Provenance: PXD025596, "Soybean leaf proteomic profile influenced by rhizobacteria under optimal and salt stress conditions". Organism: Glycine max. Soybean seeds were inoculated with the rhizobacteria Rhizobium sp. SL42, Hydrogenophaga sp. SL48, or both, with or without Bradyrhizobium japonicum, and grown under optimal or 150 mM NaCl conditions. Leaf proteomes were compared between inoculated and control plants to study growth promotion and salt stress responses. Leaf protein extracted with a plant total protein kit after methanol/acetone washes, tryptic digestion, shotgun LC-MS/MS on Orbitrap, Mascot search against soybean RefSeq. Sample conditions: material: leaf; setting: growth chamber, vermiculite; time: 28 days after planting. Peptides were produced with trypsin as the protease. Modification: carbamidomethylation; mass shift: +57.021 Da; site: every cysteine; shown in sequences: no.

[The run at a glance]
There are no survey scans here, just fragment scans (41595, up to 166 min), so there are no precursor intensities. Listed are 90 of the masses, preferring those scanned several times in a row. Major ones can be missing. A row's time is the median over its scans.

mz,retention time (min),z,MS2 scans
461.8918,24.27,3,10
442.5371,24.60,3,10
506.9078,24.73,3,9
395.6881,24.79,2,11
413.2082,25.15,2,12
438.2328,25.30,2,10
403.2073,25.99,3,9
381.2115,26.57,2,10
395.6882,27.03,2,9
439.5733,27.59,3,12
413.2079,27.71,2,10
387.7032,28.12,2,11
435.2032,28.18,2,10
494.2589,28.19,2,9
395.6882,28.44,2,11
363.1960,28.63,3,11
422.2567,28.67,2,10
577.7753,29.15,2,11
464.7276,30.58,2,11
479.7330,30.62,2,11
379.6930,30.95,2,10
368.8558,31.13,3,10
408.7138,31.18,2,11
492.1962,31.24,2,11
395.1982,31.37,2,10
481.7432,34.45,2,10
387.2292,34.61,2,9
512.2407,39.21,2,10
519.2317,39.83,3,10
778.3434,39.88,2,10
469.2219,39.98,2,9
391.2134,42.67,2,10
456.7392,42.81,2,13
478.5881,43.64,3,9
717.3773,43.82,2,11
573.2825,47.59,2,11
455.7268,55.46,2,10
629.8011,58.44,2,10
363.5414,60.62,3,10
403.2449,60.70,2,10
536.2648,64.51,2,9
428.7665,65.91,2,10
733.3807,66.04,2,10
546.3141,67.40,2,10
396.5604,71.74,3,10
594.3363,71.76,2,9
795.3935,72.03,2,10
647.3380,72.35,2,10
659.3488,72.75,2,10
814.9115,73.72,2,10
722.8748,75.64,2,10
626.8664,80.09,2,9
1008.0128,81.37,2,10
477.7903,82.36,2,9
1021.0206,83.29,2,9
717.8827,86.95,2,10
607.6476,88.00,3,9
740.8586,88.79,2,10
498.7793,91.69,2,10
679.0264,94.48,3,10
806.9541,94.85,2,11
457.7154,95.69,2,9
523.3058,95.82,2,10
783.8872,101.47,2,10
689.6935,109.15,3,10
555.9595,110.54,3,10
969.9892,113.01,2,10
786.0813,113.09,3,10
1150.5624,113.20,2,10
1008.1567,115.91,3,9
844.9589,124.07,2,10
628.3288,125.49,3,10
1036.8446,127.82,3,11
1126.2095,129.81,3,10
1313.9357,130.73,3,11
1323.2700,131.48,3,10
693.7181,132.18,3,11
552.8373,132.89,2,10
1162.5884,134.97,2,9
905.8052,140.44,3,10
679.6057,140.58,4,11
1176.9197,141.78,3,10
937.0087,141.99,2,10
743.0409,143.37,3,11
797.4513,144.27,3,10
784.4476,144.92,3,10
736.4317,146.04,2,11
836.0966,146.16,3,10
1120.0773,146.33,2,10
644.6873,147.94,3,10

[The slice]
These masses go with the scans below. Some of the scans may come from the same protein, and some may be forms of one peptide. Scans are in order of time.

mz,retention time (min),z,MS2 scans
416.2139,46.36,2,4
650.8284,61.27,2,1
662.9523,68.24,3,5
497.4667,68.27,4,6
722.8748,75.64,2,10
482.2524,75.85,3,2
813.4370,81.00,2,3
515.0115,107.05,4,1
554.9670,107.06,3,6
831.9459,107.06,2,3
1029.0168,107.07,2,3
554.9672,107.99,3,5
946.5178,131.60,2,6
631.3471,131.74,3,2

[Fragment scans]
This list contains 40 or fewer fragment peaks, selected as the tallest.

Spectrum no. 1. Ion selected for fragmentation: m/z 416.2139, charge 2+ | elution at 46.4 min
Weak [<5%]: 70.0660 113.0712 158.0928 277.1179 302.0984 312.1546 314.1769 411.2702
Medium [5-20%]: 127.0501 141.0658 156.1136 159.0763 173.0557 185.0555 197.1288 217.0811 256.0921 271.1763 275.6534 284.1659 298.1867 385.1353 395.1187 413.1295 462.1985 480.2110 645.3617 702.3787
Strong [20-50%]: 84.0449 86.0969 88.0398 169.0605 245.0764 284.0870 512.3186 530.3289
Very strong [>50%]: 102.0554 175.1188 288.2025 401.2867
Marked peaks:
y1 +R	175.1188
y2 +I	288.2025
y3 +I	401.2867
y4 +E	530.3289
y6 +DG	702.3787
b2 +ED	245.0764
b3 +G	302.0984
y1-NH3	158.0928
y2-NH3	271.1763
y4-H2O	512.3186
b3-H2O	284.0870
b4-H2O	413.1295
a1	102.0554
a2	217.0811
DG internal	173.0557
imm E-H2O	84.0449
imm L/I	86.0969
imm D	88.0398
Plausible peptides:
1. EDGEIIR, probability 0.70

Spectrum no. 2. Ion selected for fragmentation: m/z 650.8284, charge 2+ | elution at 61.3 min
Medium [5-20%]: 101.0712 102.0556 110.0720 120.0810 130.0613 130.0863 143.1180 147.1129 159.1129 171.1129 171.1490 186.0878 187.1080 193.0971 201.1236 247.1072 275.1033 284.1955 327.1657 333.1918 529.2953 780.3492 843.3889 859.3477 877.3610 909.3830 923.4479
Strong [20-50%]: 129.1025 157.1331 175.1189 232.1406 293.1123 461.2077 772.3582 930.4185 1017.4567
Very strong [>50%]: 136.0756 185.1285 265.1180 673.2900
Marked peaks:
y1 +R	175.1189
y2 +G	232.1406
y5 +GGD	461.2077
y7 +PD	673.2900
y8 +V	772.3582
y9 +A	843.3889
y10 +S	930.4185
y11 +S	1017.4567
b2 +LA	185.1285
b3 +V	284.1955
b6 +SSA	529.2953
a2	157.1331
AV-CO internal	143.1180
VS-CO internal	159.1129
AV internal	171.1129
VS internal	187.1080
Plausible peptides:
1. LAVSSAVPDGGDGR, probability 0.99

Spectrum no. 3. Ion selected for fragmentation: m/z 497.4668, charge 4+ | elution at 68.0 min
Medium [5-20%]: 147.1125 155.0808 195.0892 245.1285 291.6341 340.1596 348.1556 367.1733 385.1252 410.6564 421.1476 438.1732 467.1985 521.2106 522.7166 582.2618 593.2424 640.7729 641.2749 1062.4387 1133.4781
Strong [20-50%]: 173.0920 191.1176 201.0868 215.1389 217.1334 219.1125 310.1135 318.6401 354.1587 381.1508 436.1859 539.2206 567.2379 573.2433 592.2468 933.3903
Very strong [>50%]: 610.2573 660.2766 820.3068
Marked peaks:
y1 +K	147.1125
y3 +CE	436.1859
y4 +H	573.2433
y5 +S	660.2766
y6 +C	820.3068
y6²⁺	410.6564
y7 +L	933.3903
y7²⁺	467.1985
y8 +E	1062.4387
y9 +A	1133.4781
y9²⁺	567.2379
y10²⁺ +F	640.7729
b3 +TQH	367.1733
b5 +GD	539.2206
b6 +A	610.2573
b7²⁺ +P	354.1587
y8-H2O²⁺	522.7166
b5-H2O	521.2106
b6-H2O	592.2468
a6	582.2618
AE-CO internal	173.0920
FA-CO internal	191.1176
HG internal	195.0892
AE internal	201.0868
PF-CO internal	217.1334
FA internal	219.1125
PF internal	245.1285
HGD internal	310.1135
FAE internal	348.1556
HGDA internal	381.1508
QHGD internal	438.1732
y10²⁺ 13C	641.2749
Plausible peptides:
1. TQHGDAPFAELCSHCEK, probability 0.99

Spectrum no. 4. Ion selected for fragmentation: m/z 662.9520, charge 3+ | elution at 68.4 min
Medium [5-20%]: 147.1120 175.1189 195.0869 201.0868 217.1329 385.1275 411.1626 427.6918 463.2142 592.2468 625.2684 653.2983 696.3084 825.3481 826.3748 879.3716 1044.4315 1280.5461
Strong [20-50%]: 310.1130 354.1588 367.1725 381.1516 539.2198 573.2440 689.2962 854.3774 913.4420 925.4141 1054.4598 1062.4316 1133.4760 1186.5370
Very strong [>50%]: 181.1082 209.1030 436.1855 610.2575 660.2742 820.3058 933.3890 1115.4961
Same neutral mass as scan 3, in a different charge state and at about the same time. Recurring here: that scan's y1, y3, y4, y5, y6, y7, y8 and y9.
Marked peaks:
y1 +K	147.1120
y3 +CE	436.1855
y4 +H	573.2440
y5 +S	660.2742
y6 +C	820.3058
y7 +L	933.3890
y8 +E	1062.4316
y9 +A	1133.4760
y10 +F	1280.5461
y11²⁺ +P	689.2962
y15²⁺	879.3716
b3 +TQH	367.1725
b5 +GD	539.2198
b6 +A	610.2575
b7²⁺ +P	354.1588
b8 +F	854.3774
b8²⁺	427.6918
b9 +A	925.4141
b9²⁺	463.2142
b10 +E	1054.4598
y8-H2O	1044.4315
b6-H2O	592.2468
HG internal	195.0869
AE internal	201.0868
HGD internal	310.1130
HGDA internal	381.1516
CSH internal	385.1275
Plausible peptides:
1. TQHGDAPFAELCSHCEK, probability 0.99

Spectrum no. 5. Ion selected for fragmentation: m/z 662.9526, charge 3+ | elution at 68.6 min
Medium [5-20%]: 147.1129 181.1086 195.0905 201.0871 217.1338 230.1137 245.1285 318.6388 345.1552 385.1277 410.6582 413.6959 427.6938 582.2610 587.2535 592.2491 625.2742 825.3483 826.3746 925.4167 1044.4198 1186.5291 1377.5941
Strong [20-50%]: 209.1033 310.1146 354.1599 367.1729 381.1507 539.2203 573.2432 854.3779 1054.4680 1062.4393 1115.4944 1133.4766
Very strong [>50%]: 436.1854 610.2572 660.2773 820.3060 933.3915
Same precursor as scan 4 and at about the same time. The peaks in common include scan 4's y1, y3, y4, y5, y6, y7, y8 and y9.
Marked peaks:
y1 +K	147.1129
y3 +CE	436.1854
y4 +H	573.2432
y5 +S	660.2773
y6 +C	820.3060
y6²⁺	410.6582
y7 +L	933.3915
y8 +E	1062.4393
y9 +A	1133.4766
y11 +PF	1377.5941
b2 +TQ	230.1137
b3 +H	367.1729
b5 +GD	539.2203
b6 +A	610.2572
b7²⁺ +P	354.1599
b8 +F	854.3779
b8²⁺	427.6938
b9 +A	925.4167
b10 +E	1054.4680
y8-H2O	1044.4198
b6-H2O	592.2491
b7-H2O²⁺	345.1552
a6	582.2610
AE internal	201.0871
PF-CO internal	217.1338
PF internal	245.1285
HGD internal	310.1146
HGDA internal	381.1507
CSH internal	385.1277
Plausible peptides:
1. TQHGDAPFAELCSHCEK, probability 0.99

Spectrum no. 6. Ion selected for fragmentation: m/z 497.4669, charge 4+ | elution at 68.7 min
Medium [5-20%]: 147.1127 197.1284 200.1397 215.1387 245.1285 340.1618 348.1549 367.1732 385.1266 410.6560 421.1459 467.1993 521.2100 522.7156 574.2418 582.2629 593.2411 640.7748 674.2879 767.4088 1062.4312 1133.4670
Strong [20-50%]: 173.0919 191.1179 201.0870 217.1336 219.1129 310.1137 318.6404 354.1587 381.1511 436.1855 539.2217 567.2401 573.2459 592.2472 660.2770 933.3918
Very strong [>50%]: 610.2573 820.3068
Same precursor as scan 3. Shared peaks include that scan's y6, y6²⁺, y7, y7²⁺, y8, y9, y9²⁺ and y10²⁺.
Marked peaks:
y1 +K	147.1127
y3 +CE	436.1855
y4 +H	573.2459
y5 +S	660.2770
y6 +C	820.3068
y6²⁺	410.6560
y7 +L	933.3918
y7²⁺	467.1993
y8 +E	1062.4312
y9 +A	1133.4670
y9²⁺	567.2401
y10²⁺ +F	640.7748
b3 +TQH	367.1732
b5 +GD	539.2217
b6 +A	610.2573
b7²⁺ +P	354.1587
y8-H2O²⁺	522.7156
b5-H2O	521.2100
b6-H2O	592.2472
a6	582.2629
AE-CO internal	173.0919
FA-CO internal	191.1179
AE internal	201.0870
PF-CO internal	217.1336
FA internal	219.1129
PF internal	245.1285
HGD internal	310.1137
FAE internal	348.1549
HGDA internal	381.1511
CSH internal	385.1266
Plausible peptides:
1. TQHGDAPFAELCSHCEK, probability 0.99

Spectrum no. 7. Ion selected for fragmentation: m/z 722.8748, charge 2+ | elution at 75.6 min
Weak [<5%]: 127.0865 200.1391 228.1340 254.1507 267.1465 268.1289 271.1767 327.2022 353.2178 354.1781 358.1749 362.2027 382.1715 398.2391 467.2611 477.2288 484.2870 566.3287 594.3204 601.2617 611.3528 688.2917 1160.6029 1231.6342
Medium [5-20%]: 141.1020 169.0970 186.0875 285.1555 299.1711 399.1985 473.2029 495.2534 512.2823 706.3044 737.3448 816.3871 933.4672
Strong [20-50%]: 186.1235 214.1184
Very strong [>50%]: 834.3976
Marked peaks:
y3 +QSK	362.2027
y4 +D	477.2288
y6 +PY	737.3448
y7 +P	834.3976
y8 +V	933.4672
y10 +NI	1160.6029
y11 +A	1231.6342
b2 +NV	214.1184
b3 +A	285.1555
b4 +N	399.1985
b5 +I	512.2823
b6 +V	611.3528
y7-H2O	816.3871
b3-H2O	267.1465
b3-NH3	268.1289
b4-NH3	382.1715
b5-NH3	495.2534
b6-NH3	594.3204
a2	186.1235
a5	484.2870
AN internal	186.0875
NI-CO internal	200.1391
NI internal	228.1340
ANI internal	299.1711
NIV internal	327.2022
PPY internal	358.1749
VANI internal	398.2391
PPYD internal	473.2029
PPYDQ internal	601.2617
PPYDQS internal	688.2917
Plausible peptides:
1. NVANIVPPYDQSK, probability 0.99

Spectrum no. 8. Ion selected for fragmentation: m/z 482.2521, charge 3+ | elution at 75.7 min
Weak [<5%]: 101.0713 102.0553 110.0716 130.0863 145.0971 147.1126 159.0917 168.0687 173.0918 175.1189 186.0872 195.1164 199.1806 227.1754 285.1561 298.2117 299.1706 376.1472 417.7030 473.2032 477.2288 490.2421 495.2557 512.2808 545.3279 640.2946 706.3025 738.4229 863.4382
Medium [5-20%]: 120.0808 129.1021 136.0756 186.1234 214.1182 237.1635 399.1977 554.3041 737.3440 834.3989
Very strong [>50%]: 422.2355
The same neutral mass as scan 7, at another charge and at about the same time. The peaks in common include scan 7's b2, b3, b4, b5, y4, y6 and y7.
Marked peaks:
y1 +K	147.1126
y4 +DQS	477.2288
y5 +Y	640.2946
y6 +P	737.3440
y7 +P	834.3989
y7²⁺	417.7030
b2 +NV	214.1182
b3 +A	285.1561
b4 +N	399.1977
b5 +I	512.2808
y1-H2O	129.1021
y1-NH3	130.0863
y3-NH3²⁺	173.0918
b5-NH3	495.2557
a2	186.1234
ANI internal	299.1706
PYD internal	376.1472
PPYD internal	473.2032
imm Q	101.0713
imm Y	136.0756
Plausible peptides:
1. NVANIVPPYDQSK, probability 0.99

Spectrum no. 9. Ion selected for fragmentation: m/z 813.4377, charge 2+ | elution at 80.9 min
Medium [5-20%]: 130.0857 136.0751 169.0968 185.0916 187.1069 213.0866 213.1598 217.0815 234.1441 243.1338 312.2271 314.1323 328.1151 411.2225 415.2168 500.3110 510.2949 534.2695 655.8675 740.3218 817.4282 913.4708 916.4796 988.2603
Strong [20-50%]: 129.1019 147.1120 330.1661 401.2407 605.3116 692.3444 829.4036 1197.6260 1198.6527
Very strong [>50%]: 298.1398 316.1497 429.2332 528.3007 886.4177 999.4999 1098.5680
Marked peaks:
y1 +K	147.1120
y5	534.2695
y6 +A	605.3116
y7 +S	692.3444
y8 +H	829.4036
y9 +G	886.4177
y10 +I	999.4999
y11 +V	1098.5680
y12 +V	1197.6260
y13²⁺ +I	655.8675
b2 +VS	187.1069
b3 +E	316.1497
b4 +I	429.2332
b5 +V	528.3007
y1-H2O	129.1019
y1-NH3	130.0857
b2-H2O	169.0968
b3-H2O	298.1398
b4-H2O	411.2225
b5-H2O	510.2949
a4	401.2407
IV internal	213.1598
SE internal	217.0815
EI internal	243.1338
IVV internal	312.2271
SEI internal	330.1661
Plausible peptides:
1. VSEIVVIGHSACGGIK, probability 0.99

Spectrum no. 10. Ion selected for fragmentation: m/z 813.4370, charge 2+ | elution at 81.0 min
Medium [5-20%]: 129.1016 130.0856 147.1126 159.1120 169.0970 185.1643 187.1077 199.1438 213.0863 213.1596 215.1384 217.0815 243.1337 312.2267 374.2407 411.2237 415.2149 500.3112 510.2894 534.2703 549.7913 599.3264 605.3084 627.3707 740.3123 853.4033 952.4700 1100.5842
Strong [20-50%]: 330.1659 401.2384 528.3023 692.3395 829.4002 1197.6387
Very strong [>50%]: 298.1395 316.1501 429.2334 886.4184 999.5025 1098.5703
The same precursor as scan 9 and at about the same time. Shared peaks include that scan's y5, y6, y7, y8, y9, y10, y11 and y12.
Marked peaks:
y1 +K	147.1126
y4 +GGI	374.2407
y5 +C	534.2703
y6 +A	605.3084
y7 +S	692.3395
y8 +H	829.4002
y9 +G	886.4184
y10 +I	999.5025
y11 +V	1098.5703
y11²⁺	549.7913
y12 +V	1197.6387
y12²⁺	599.3264
b2 +VS	187.1077
b3 +E	316.1501
b4 +I	429.2334
b5 +V	528.3023
b6 +V	627.3707
y1-H2O	129.1016
y1-NH3	130.0856
b2-H2O	169.0970
b3-H2O	298.1395
b4-H2O	411.2237
b5-H2O	510.2894
a2	159.1120
a4	401.2384
a5	500.3112
IV-CO internal	185.1643
VV internal	199.1438
IV internal	213.1596
EI-CO internal	215.1384
SE internal	217.0815
EI internal	243.1337
IVV internal	312.2267
SEI internal	330.1659
Plausible peptides:
1. VSEIVVIGHSACGGIK, probability 0.99

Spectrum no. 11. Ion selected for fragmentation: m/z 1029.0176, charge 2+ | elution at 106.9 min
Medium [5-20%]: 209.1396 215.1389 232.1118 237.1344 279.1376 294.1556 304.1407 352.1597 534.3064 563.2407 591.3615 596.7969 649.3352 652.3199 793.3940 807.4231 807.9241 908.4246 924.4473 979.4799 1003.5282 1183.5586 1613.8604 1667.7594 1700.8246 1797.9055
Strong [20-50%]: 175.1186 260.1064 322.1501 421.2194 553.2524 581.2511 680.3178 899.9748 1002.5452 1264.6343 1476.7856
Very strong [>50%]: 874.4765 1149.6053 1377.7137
Marked peaks:
y1 +R	175.1186
y5	591.3615
y8 +PGE	874.4765
y9 +Q	1002.5452
y10 +F	1149.6053
y11 +D	1264.6343
y12 +L	1377.7137
y13 +V	1476.7856
y14 +H	1613.8604
y14²⁺	807.4231
y16 +PS	1797.9055
y17²⁺ +C	979.4799
b2 +VC	260.1064
b5 +PSH	581.2511
b6 +V	680.3178
b7 +L	793.3940
b8 +D	908.4246
b10 +FQ	1183.5586
b5-H2O	563.2407
b15-NH3	1667.7594
a2	232.1118
a5	553.2524
a6	652.3199
HV-CO internal	209.1396
HV internal	237.1344
PSH-H2O internal	304.1407
PSH internal	322.1501
PSHV internal	421.2194
PSHVL internal	534.3064
y14²⁺ 13C	807.9241
Plausible peptides:
1. VCPSHVLDFQPGEAFVVR, probability 0.99

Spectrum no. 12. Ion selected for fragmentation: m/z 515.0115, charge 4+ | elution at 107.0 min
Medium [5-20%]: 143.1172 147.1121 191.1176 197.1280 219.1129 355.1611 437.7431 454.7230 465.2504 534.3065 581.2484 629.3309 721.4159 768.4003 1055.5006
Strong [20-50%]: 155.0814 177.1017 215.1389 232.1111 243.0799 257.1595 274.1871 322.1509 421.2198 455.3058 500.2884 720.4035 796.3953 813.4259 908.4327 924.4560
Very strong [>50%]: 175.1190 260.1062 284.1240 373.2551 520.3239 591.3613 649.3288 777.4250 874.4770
The same neutral mass as scan 11, at another charge and at about the same time. The peaks in common include scan 11's b2, b5, b8, y1, y5 and y8.
Marked peaks:
y1 +R	175.1190
y2 +V	274.1871
y3 +V	373.2551
y4 +F	520.3239
y5 +A	591.3613
y6 +E	720.4035
y7 +G	777.4250
y8 +P	874.4770
y8²⁺	437.7431
b2 +VC	260.1062
b5 +PSH	581.2484
b8 +VLD	908.4327
b8²⁺	454.7230
b9 +F	1055.5006
y2-NH3	257.1595
a2	232.1111
PG internal	155.0814
AF-CO internal	191.1176
AF internal	219.1129
PGE internal	284.1240
PSH internal	322.1509
PGEA internal	355.1611
PSHV internal	421.2198
PSHVL internal	534.3065
PSHVLD internal	649.3288
Plausible peptides:
1. VCPSHVLDFQPGEAFVVR, probability 0.98

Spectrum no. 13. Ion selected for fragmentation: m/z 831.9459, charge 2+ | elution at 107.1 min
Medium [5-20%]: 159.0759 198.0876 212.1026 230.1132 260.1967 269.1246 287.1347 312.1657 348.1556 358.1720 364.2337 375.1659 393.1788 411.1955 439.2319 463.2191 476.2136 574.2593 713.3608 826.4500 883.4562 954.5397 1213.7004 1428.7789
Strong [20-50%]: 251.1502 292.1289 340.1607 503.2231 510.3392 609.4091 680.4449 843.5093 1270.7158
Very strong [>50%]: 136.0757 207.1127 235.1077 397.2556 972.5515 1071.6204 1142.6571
Marked peaks:
y2 +LK	260.1967
y3 +H	397.2556
y4 +L	510.3392
y5 +V	609.4091
y6 +A	680.4449
y7 +Y	843.5093
y8 +E	972.5515
y9 +V	1071.6204
y10 +A	1142.6571
y11 +A	1213.7004
y12 +G	1270.7158
y14 +GT	1428.7789
b2 +YA	235.1077
b3 +G	292.1289
b4 +T	393.1788
y8-H2O	954.5397
b4-H2O	375.1659
b6-H2O	503.2231
b7-H2O	574.2593
a2	207.1127
GT internal	159.0759
AGT-H2O internal	212.1026
AGT internal	230.1132
LH internal	251.1502
AGTG internal	287.1347
LHL internal	364.2337
AVEY internal	463.2191
imm Y	136.0757
Plausible peptides:
1. YAGTGAAVEYAVLHLK, probability 0.99

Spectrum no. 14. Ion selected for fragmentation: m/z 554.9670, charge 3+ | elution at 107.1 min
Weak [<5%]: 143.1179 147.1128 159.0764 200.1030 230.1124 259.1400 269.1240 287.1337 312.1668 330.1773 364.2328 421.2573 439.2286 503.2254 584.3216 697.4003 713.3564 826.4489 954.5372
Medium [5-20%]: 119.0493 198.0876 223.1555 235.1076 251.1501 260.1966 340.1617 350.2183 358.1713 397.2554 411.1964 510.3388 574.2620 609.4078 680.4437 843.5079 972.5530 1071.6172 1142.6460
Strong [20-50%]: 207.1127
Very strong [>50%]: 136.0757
The same neutral mass as scan 13, in a different charge state and at about the same time. The peaks in common include that scan's y3, y4, y5, y6, y7, y8, y9 and y10.
Marked peaks:
y1 +K	147.1128
y2 +L	260.1966
y3 +H	397.2554
y4 +L	510.3388
y5 +V	609.4078
y6 +A	680.4437
y7 +Y	843.5079
y8 +E	972.5530
y9 +V	1071.6172
y10 +A	1142.6460
b2 +YA	235.1076
y8-H2O	954.5372
b6-H2O	503.2254
b7-H2O	574.2620
a2	207.1127
GT internal	159.0764
GAA internal	200.1030
LH-CO internal	223.1555
AGT internal	230.1124
LH internal	251.1501
AGTG internal	287.1337
VLH internal	350.2183
LHL internal	364.2328
AVLH internal	421.2573
imm Y	136.0757
Plausible peptides:
1. YAGTGAAVEYAVLHLK, probability 0.99

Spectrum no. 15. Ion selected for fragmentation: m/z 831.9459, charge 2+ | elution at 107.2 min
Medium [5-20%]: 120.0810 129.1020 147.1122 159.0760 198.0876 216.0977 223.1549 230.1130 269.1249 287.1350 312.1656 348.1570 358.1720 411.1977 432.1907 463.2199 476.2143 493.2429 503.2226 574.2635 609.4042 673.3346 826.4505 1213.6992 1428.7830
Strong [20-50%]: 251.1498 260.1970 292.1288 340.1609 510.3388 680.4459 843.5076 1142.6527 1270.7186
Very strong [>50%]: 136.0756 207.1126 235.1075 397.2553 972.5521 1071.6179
The same precursor as scan 13 and at about the same time. Recurring here: scan 13's y6, y7, y8, y9, y10, y11, y12 and y14.
Marked peaks:
y1 +K	147.1122
y2 +L	260.1970
y3 +H	397.2553
y4 +L	510.3388
y5 +V	609.4042
y6 +A	680.4459
y7 +Y	843.5076
y8 +E	972.5521
y9 +V	1071.6179
y10 +A	1142.6527
y11 +A	1213.6992
y12 +G	1270.7186
y14 +GT	1428.7830
b2 +YA	235.1075
b3 +G	292.1288
y1-H2O	129.1020
b5-H2O	432.1907
b6-H2O	503.2226
b7-H2O	574.2635
b8-H2O	673.3346
a2	207.1126
GT internal	159.0760
GTG-H2O internal	198.0876
GTG internal	216.0977
LH-CO internal	223.1549
AGT internal	230.1130
LH internal	251.1498
AGTG internal	287.1350
AVEY internal	463.2199
imm Y	136.0756
Plausible peptides:
1. YAGTGAAVEYAVLHLK, probability 0.99

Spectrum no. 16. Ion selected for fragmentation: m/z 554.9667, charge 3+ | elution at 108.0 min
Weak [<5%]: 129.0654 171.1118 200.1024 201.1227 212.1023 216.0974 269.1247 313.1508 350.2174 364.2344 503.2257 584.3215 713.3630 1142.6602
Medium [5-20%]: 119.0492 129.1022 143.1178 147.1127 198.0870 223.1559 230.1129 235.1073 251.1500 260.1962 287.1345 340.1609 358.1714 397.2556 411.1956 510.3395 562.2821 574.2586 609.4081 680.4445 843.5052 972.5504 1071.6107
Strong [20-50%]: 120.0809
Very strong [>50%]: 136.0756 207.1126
The same precursor as scan 14. Recurring here: that scan's y3, y4, y5, y6, y7, y8, y9 and y10.
Marked peaks:
y1 +K	147.1127
y2 +L	260.1962
y3 +H	397.2556
y4 +L	510.3395
y5 +V	609.4081
y6 +A	680.4445
y7 +Y	843.5052
y8 +E	972.5504
y9 +V	1071.6107
y10 +A	1142.6602
b2 +YA	235.1073
y1-H2O	129.1022
b6-H2O	503.2257
b7-H2O	574.2586
a2	207.1126
AG internal	129.0654
AV-CO internal	143.1178
AV internal	171.1118
GTG-H2O internal	198.0870
GAA internal	200.1024
AGT-H2O internal	212.1023
GTG internal	216.0974
LH-CO internal	223.1559
AGT internal	230.1129
LH internal	251.1500
AGTG internal	287.1345
VLH internal	350.2174
LHL internal	364.2344
imm Y	136.0756
Plausible peptides:
1. YAGTGAAVEYAVLHLK, probability 0.99

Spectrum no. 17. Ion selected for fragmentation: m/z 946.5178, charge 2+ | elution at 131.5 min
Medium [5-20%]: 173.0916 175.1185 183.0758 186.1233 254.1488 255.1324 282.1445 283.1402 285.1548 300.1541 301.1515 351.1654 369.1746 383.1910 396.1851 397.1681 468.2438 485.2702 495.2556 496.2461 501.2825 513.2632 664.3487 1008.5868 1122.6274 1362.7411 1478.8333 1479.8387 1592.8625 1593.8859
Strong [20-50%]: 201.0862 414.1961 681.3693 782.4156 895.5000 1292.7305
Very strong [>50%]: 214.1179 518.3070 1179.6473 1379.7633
Marked peaks:
y1 +R	175.1185
y4 +PFV	518.3070
y5 +Y	681.3693
y6 +T	782.4156
y7 +L	895.5000
y8 +L	1008.5868
y9 +N	1122.6274
y10 +G	1179.6473
y11 +L	1292.7305
y12 +S	1379.7633
y13 +V	1478.8333
y14 +N	1592.8625
b2 +EA	201.0862
b3 +V	300.1541
b4 +N	414.1961
b5 +V	513.2632
y4-NH3	501.2825
y5-NH3	664.3487
y12-NH3	1362.7411
b2-H2O	183.0758
b3-H2O	282.1445
b4-H2O	396.1851
b4-NH3	397.1681
b5-H2O	495.2556
a2	173.0916
a5	485.2702
VN-CO internal	186.1233
VN internal	214.1179
NVS-H2O internal	283.1402
AVN internal	285.1548
NVS internal	301.1515
y13 13C	1479.8387
Plausible peptides:
1. EAVNVSLGNLLTYPFVR, probability 0.99

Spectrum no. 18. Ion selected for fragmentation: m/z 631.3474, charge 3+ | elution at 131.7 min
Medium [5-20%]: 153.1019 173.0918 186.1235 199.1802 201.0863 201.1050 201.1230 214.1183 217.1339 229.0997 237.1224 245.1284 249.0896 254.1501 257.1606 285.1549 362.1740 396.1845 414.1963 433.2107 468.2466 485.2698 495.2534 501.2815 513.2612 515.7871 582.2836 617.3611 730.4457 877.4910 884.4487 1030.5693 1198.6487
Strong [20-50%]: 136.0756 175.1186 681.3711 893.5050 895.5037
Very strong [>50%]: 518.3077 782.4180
Same neutral mass as scan 17, at another charge and at about the same time. Recurring here: scan 17's b2, b4, b5, y1, y4, y5, y6 and y7.
Marked peaks:
y1 +R	175.1186
y4 +PFV	518.3077
y5 +Y	681.3711
y6 +T	782.4180
y7 +L	895.5037
b2 +EA	201.0863
b4 +VN	414.1963
b5 +V	513.2612
b9	884.4487
y2-NH3	257.1606
y4-NH3	501.2815
y7-H2O	877.4910
b4-H2O	396.1845
b5-H2O	495.2534
b6-H2O	582.2836
a2	173.0918
a5	485.2698
VN-CO internal	186.1235
SL internal	201.1230
VN internal	214.1183
PF-CO internal	217.1339
PF internal	245.1284
AVN internal	285.1549
imm Y	136.0756
Plausible peptides:
1. EAVNVSLGNLLTYPFVR, probability 0.99

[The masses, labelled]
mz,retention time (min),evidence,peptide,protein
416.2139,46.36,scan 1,EDGEIIR (uncertain),-
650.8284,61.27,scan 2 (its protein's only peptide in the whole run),LAVSSAVPDGGDGR,Aldehyde oxidase GLOX (I1J712) (rests on one peptide)
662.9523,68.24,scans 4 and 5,TQHGDAPFAELCSHCEK,Carbonic anhydrase (I1N5Q1)
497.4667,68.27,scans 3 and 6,TQHGDAPFAELCSHCEK,Carbonic anhydrase (I1N5Q1)
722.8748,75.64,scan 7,NVANIVPPYDQSK,Carbonic anhydrase (I1N5Q1)
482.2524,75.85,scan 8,NVANIVPPYDQSK,Carbonic anhydrase (I1N5Q1)
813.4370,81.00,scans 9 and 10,VSEIVVIGHSACGGIK,Carbonic anhydrase (I1N5Q1)
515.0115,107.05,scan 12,VCPSHVLDFQPGEAFVVR,Carbonic anhydrase (I1N5Q1)
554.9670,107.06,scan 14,YAGTGAAVEYAVLHLK,Carbonic anhydrase (I1N5Q1)
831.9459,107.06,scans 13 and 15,YAGTGAAVEYAVLHLK,Carbonic anhydrase (I1N5Q1)
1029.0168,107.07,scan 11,VCPSHVLDFQPGEAFVVR,Carbonic anhydrase (I1N5Q1)
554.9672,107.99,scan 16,YAGTGAAVEYAVLHLK,Carbonic anhydrase (I1N5Q1)
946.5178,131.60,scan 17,EAVNVSLGNLLTYPFVR,Carbonic anhydrase (I1N5Q1)
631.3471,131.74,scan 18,EAVNVSLGNLLTYPFVR,Carbonic anhydrase (I1N5Q1)

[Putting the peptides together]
- Scans 3, 4, 5, 6, 7, 8, 9, 10, 11, 12, 13, 14, 15, 16, 17 and 18: 6 peptides of Carbonic anhydrase (LOC100781868, I1N5Q1). These scans cover residues 166-228 and 260-293 of its 341 residues.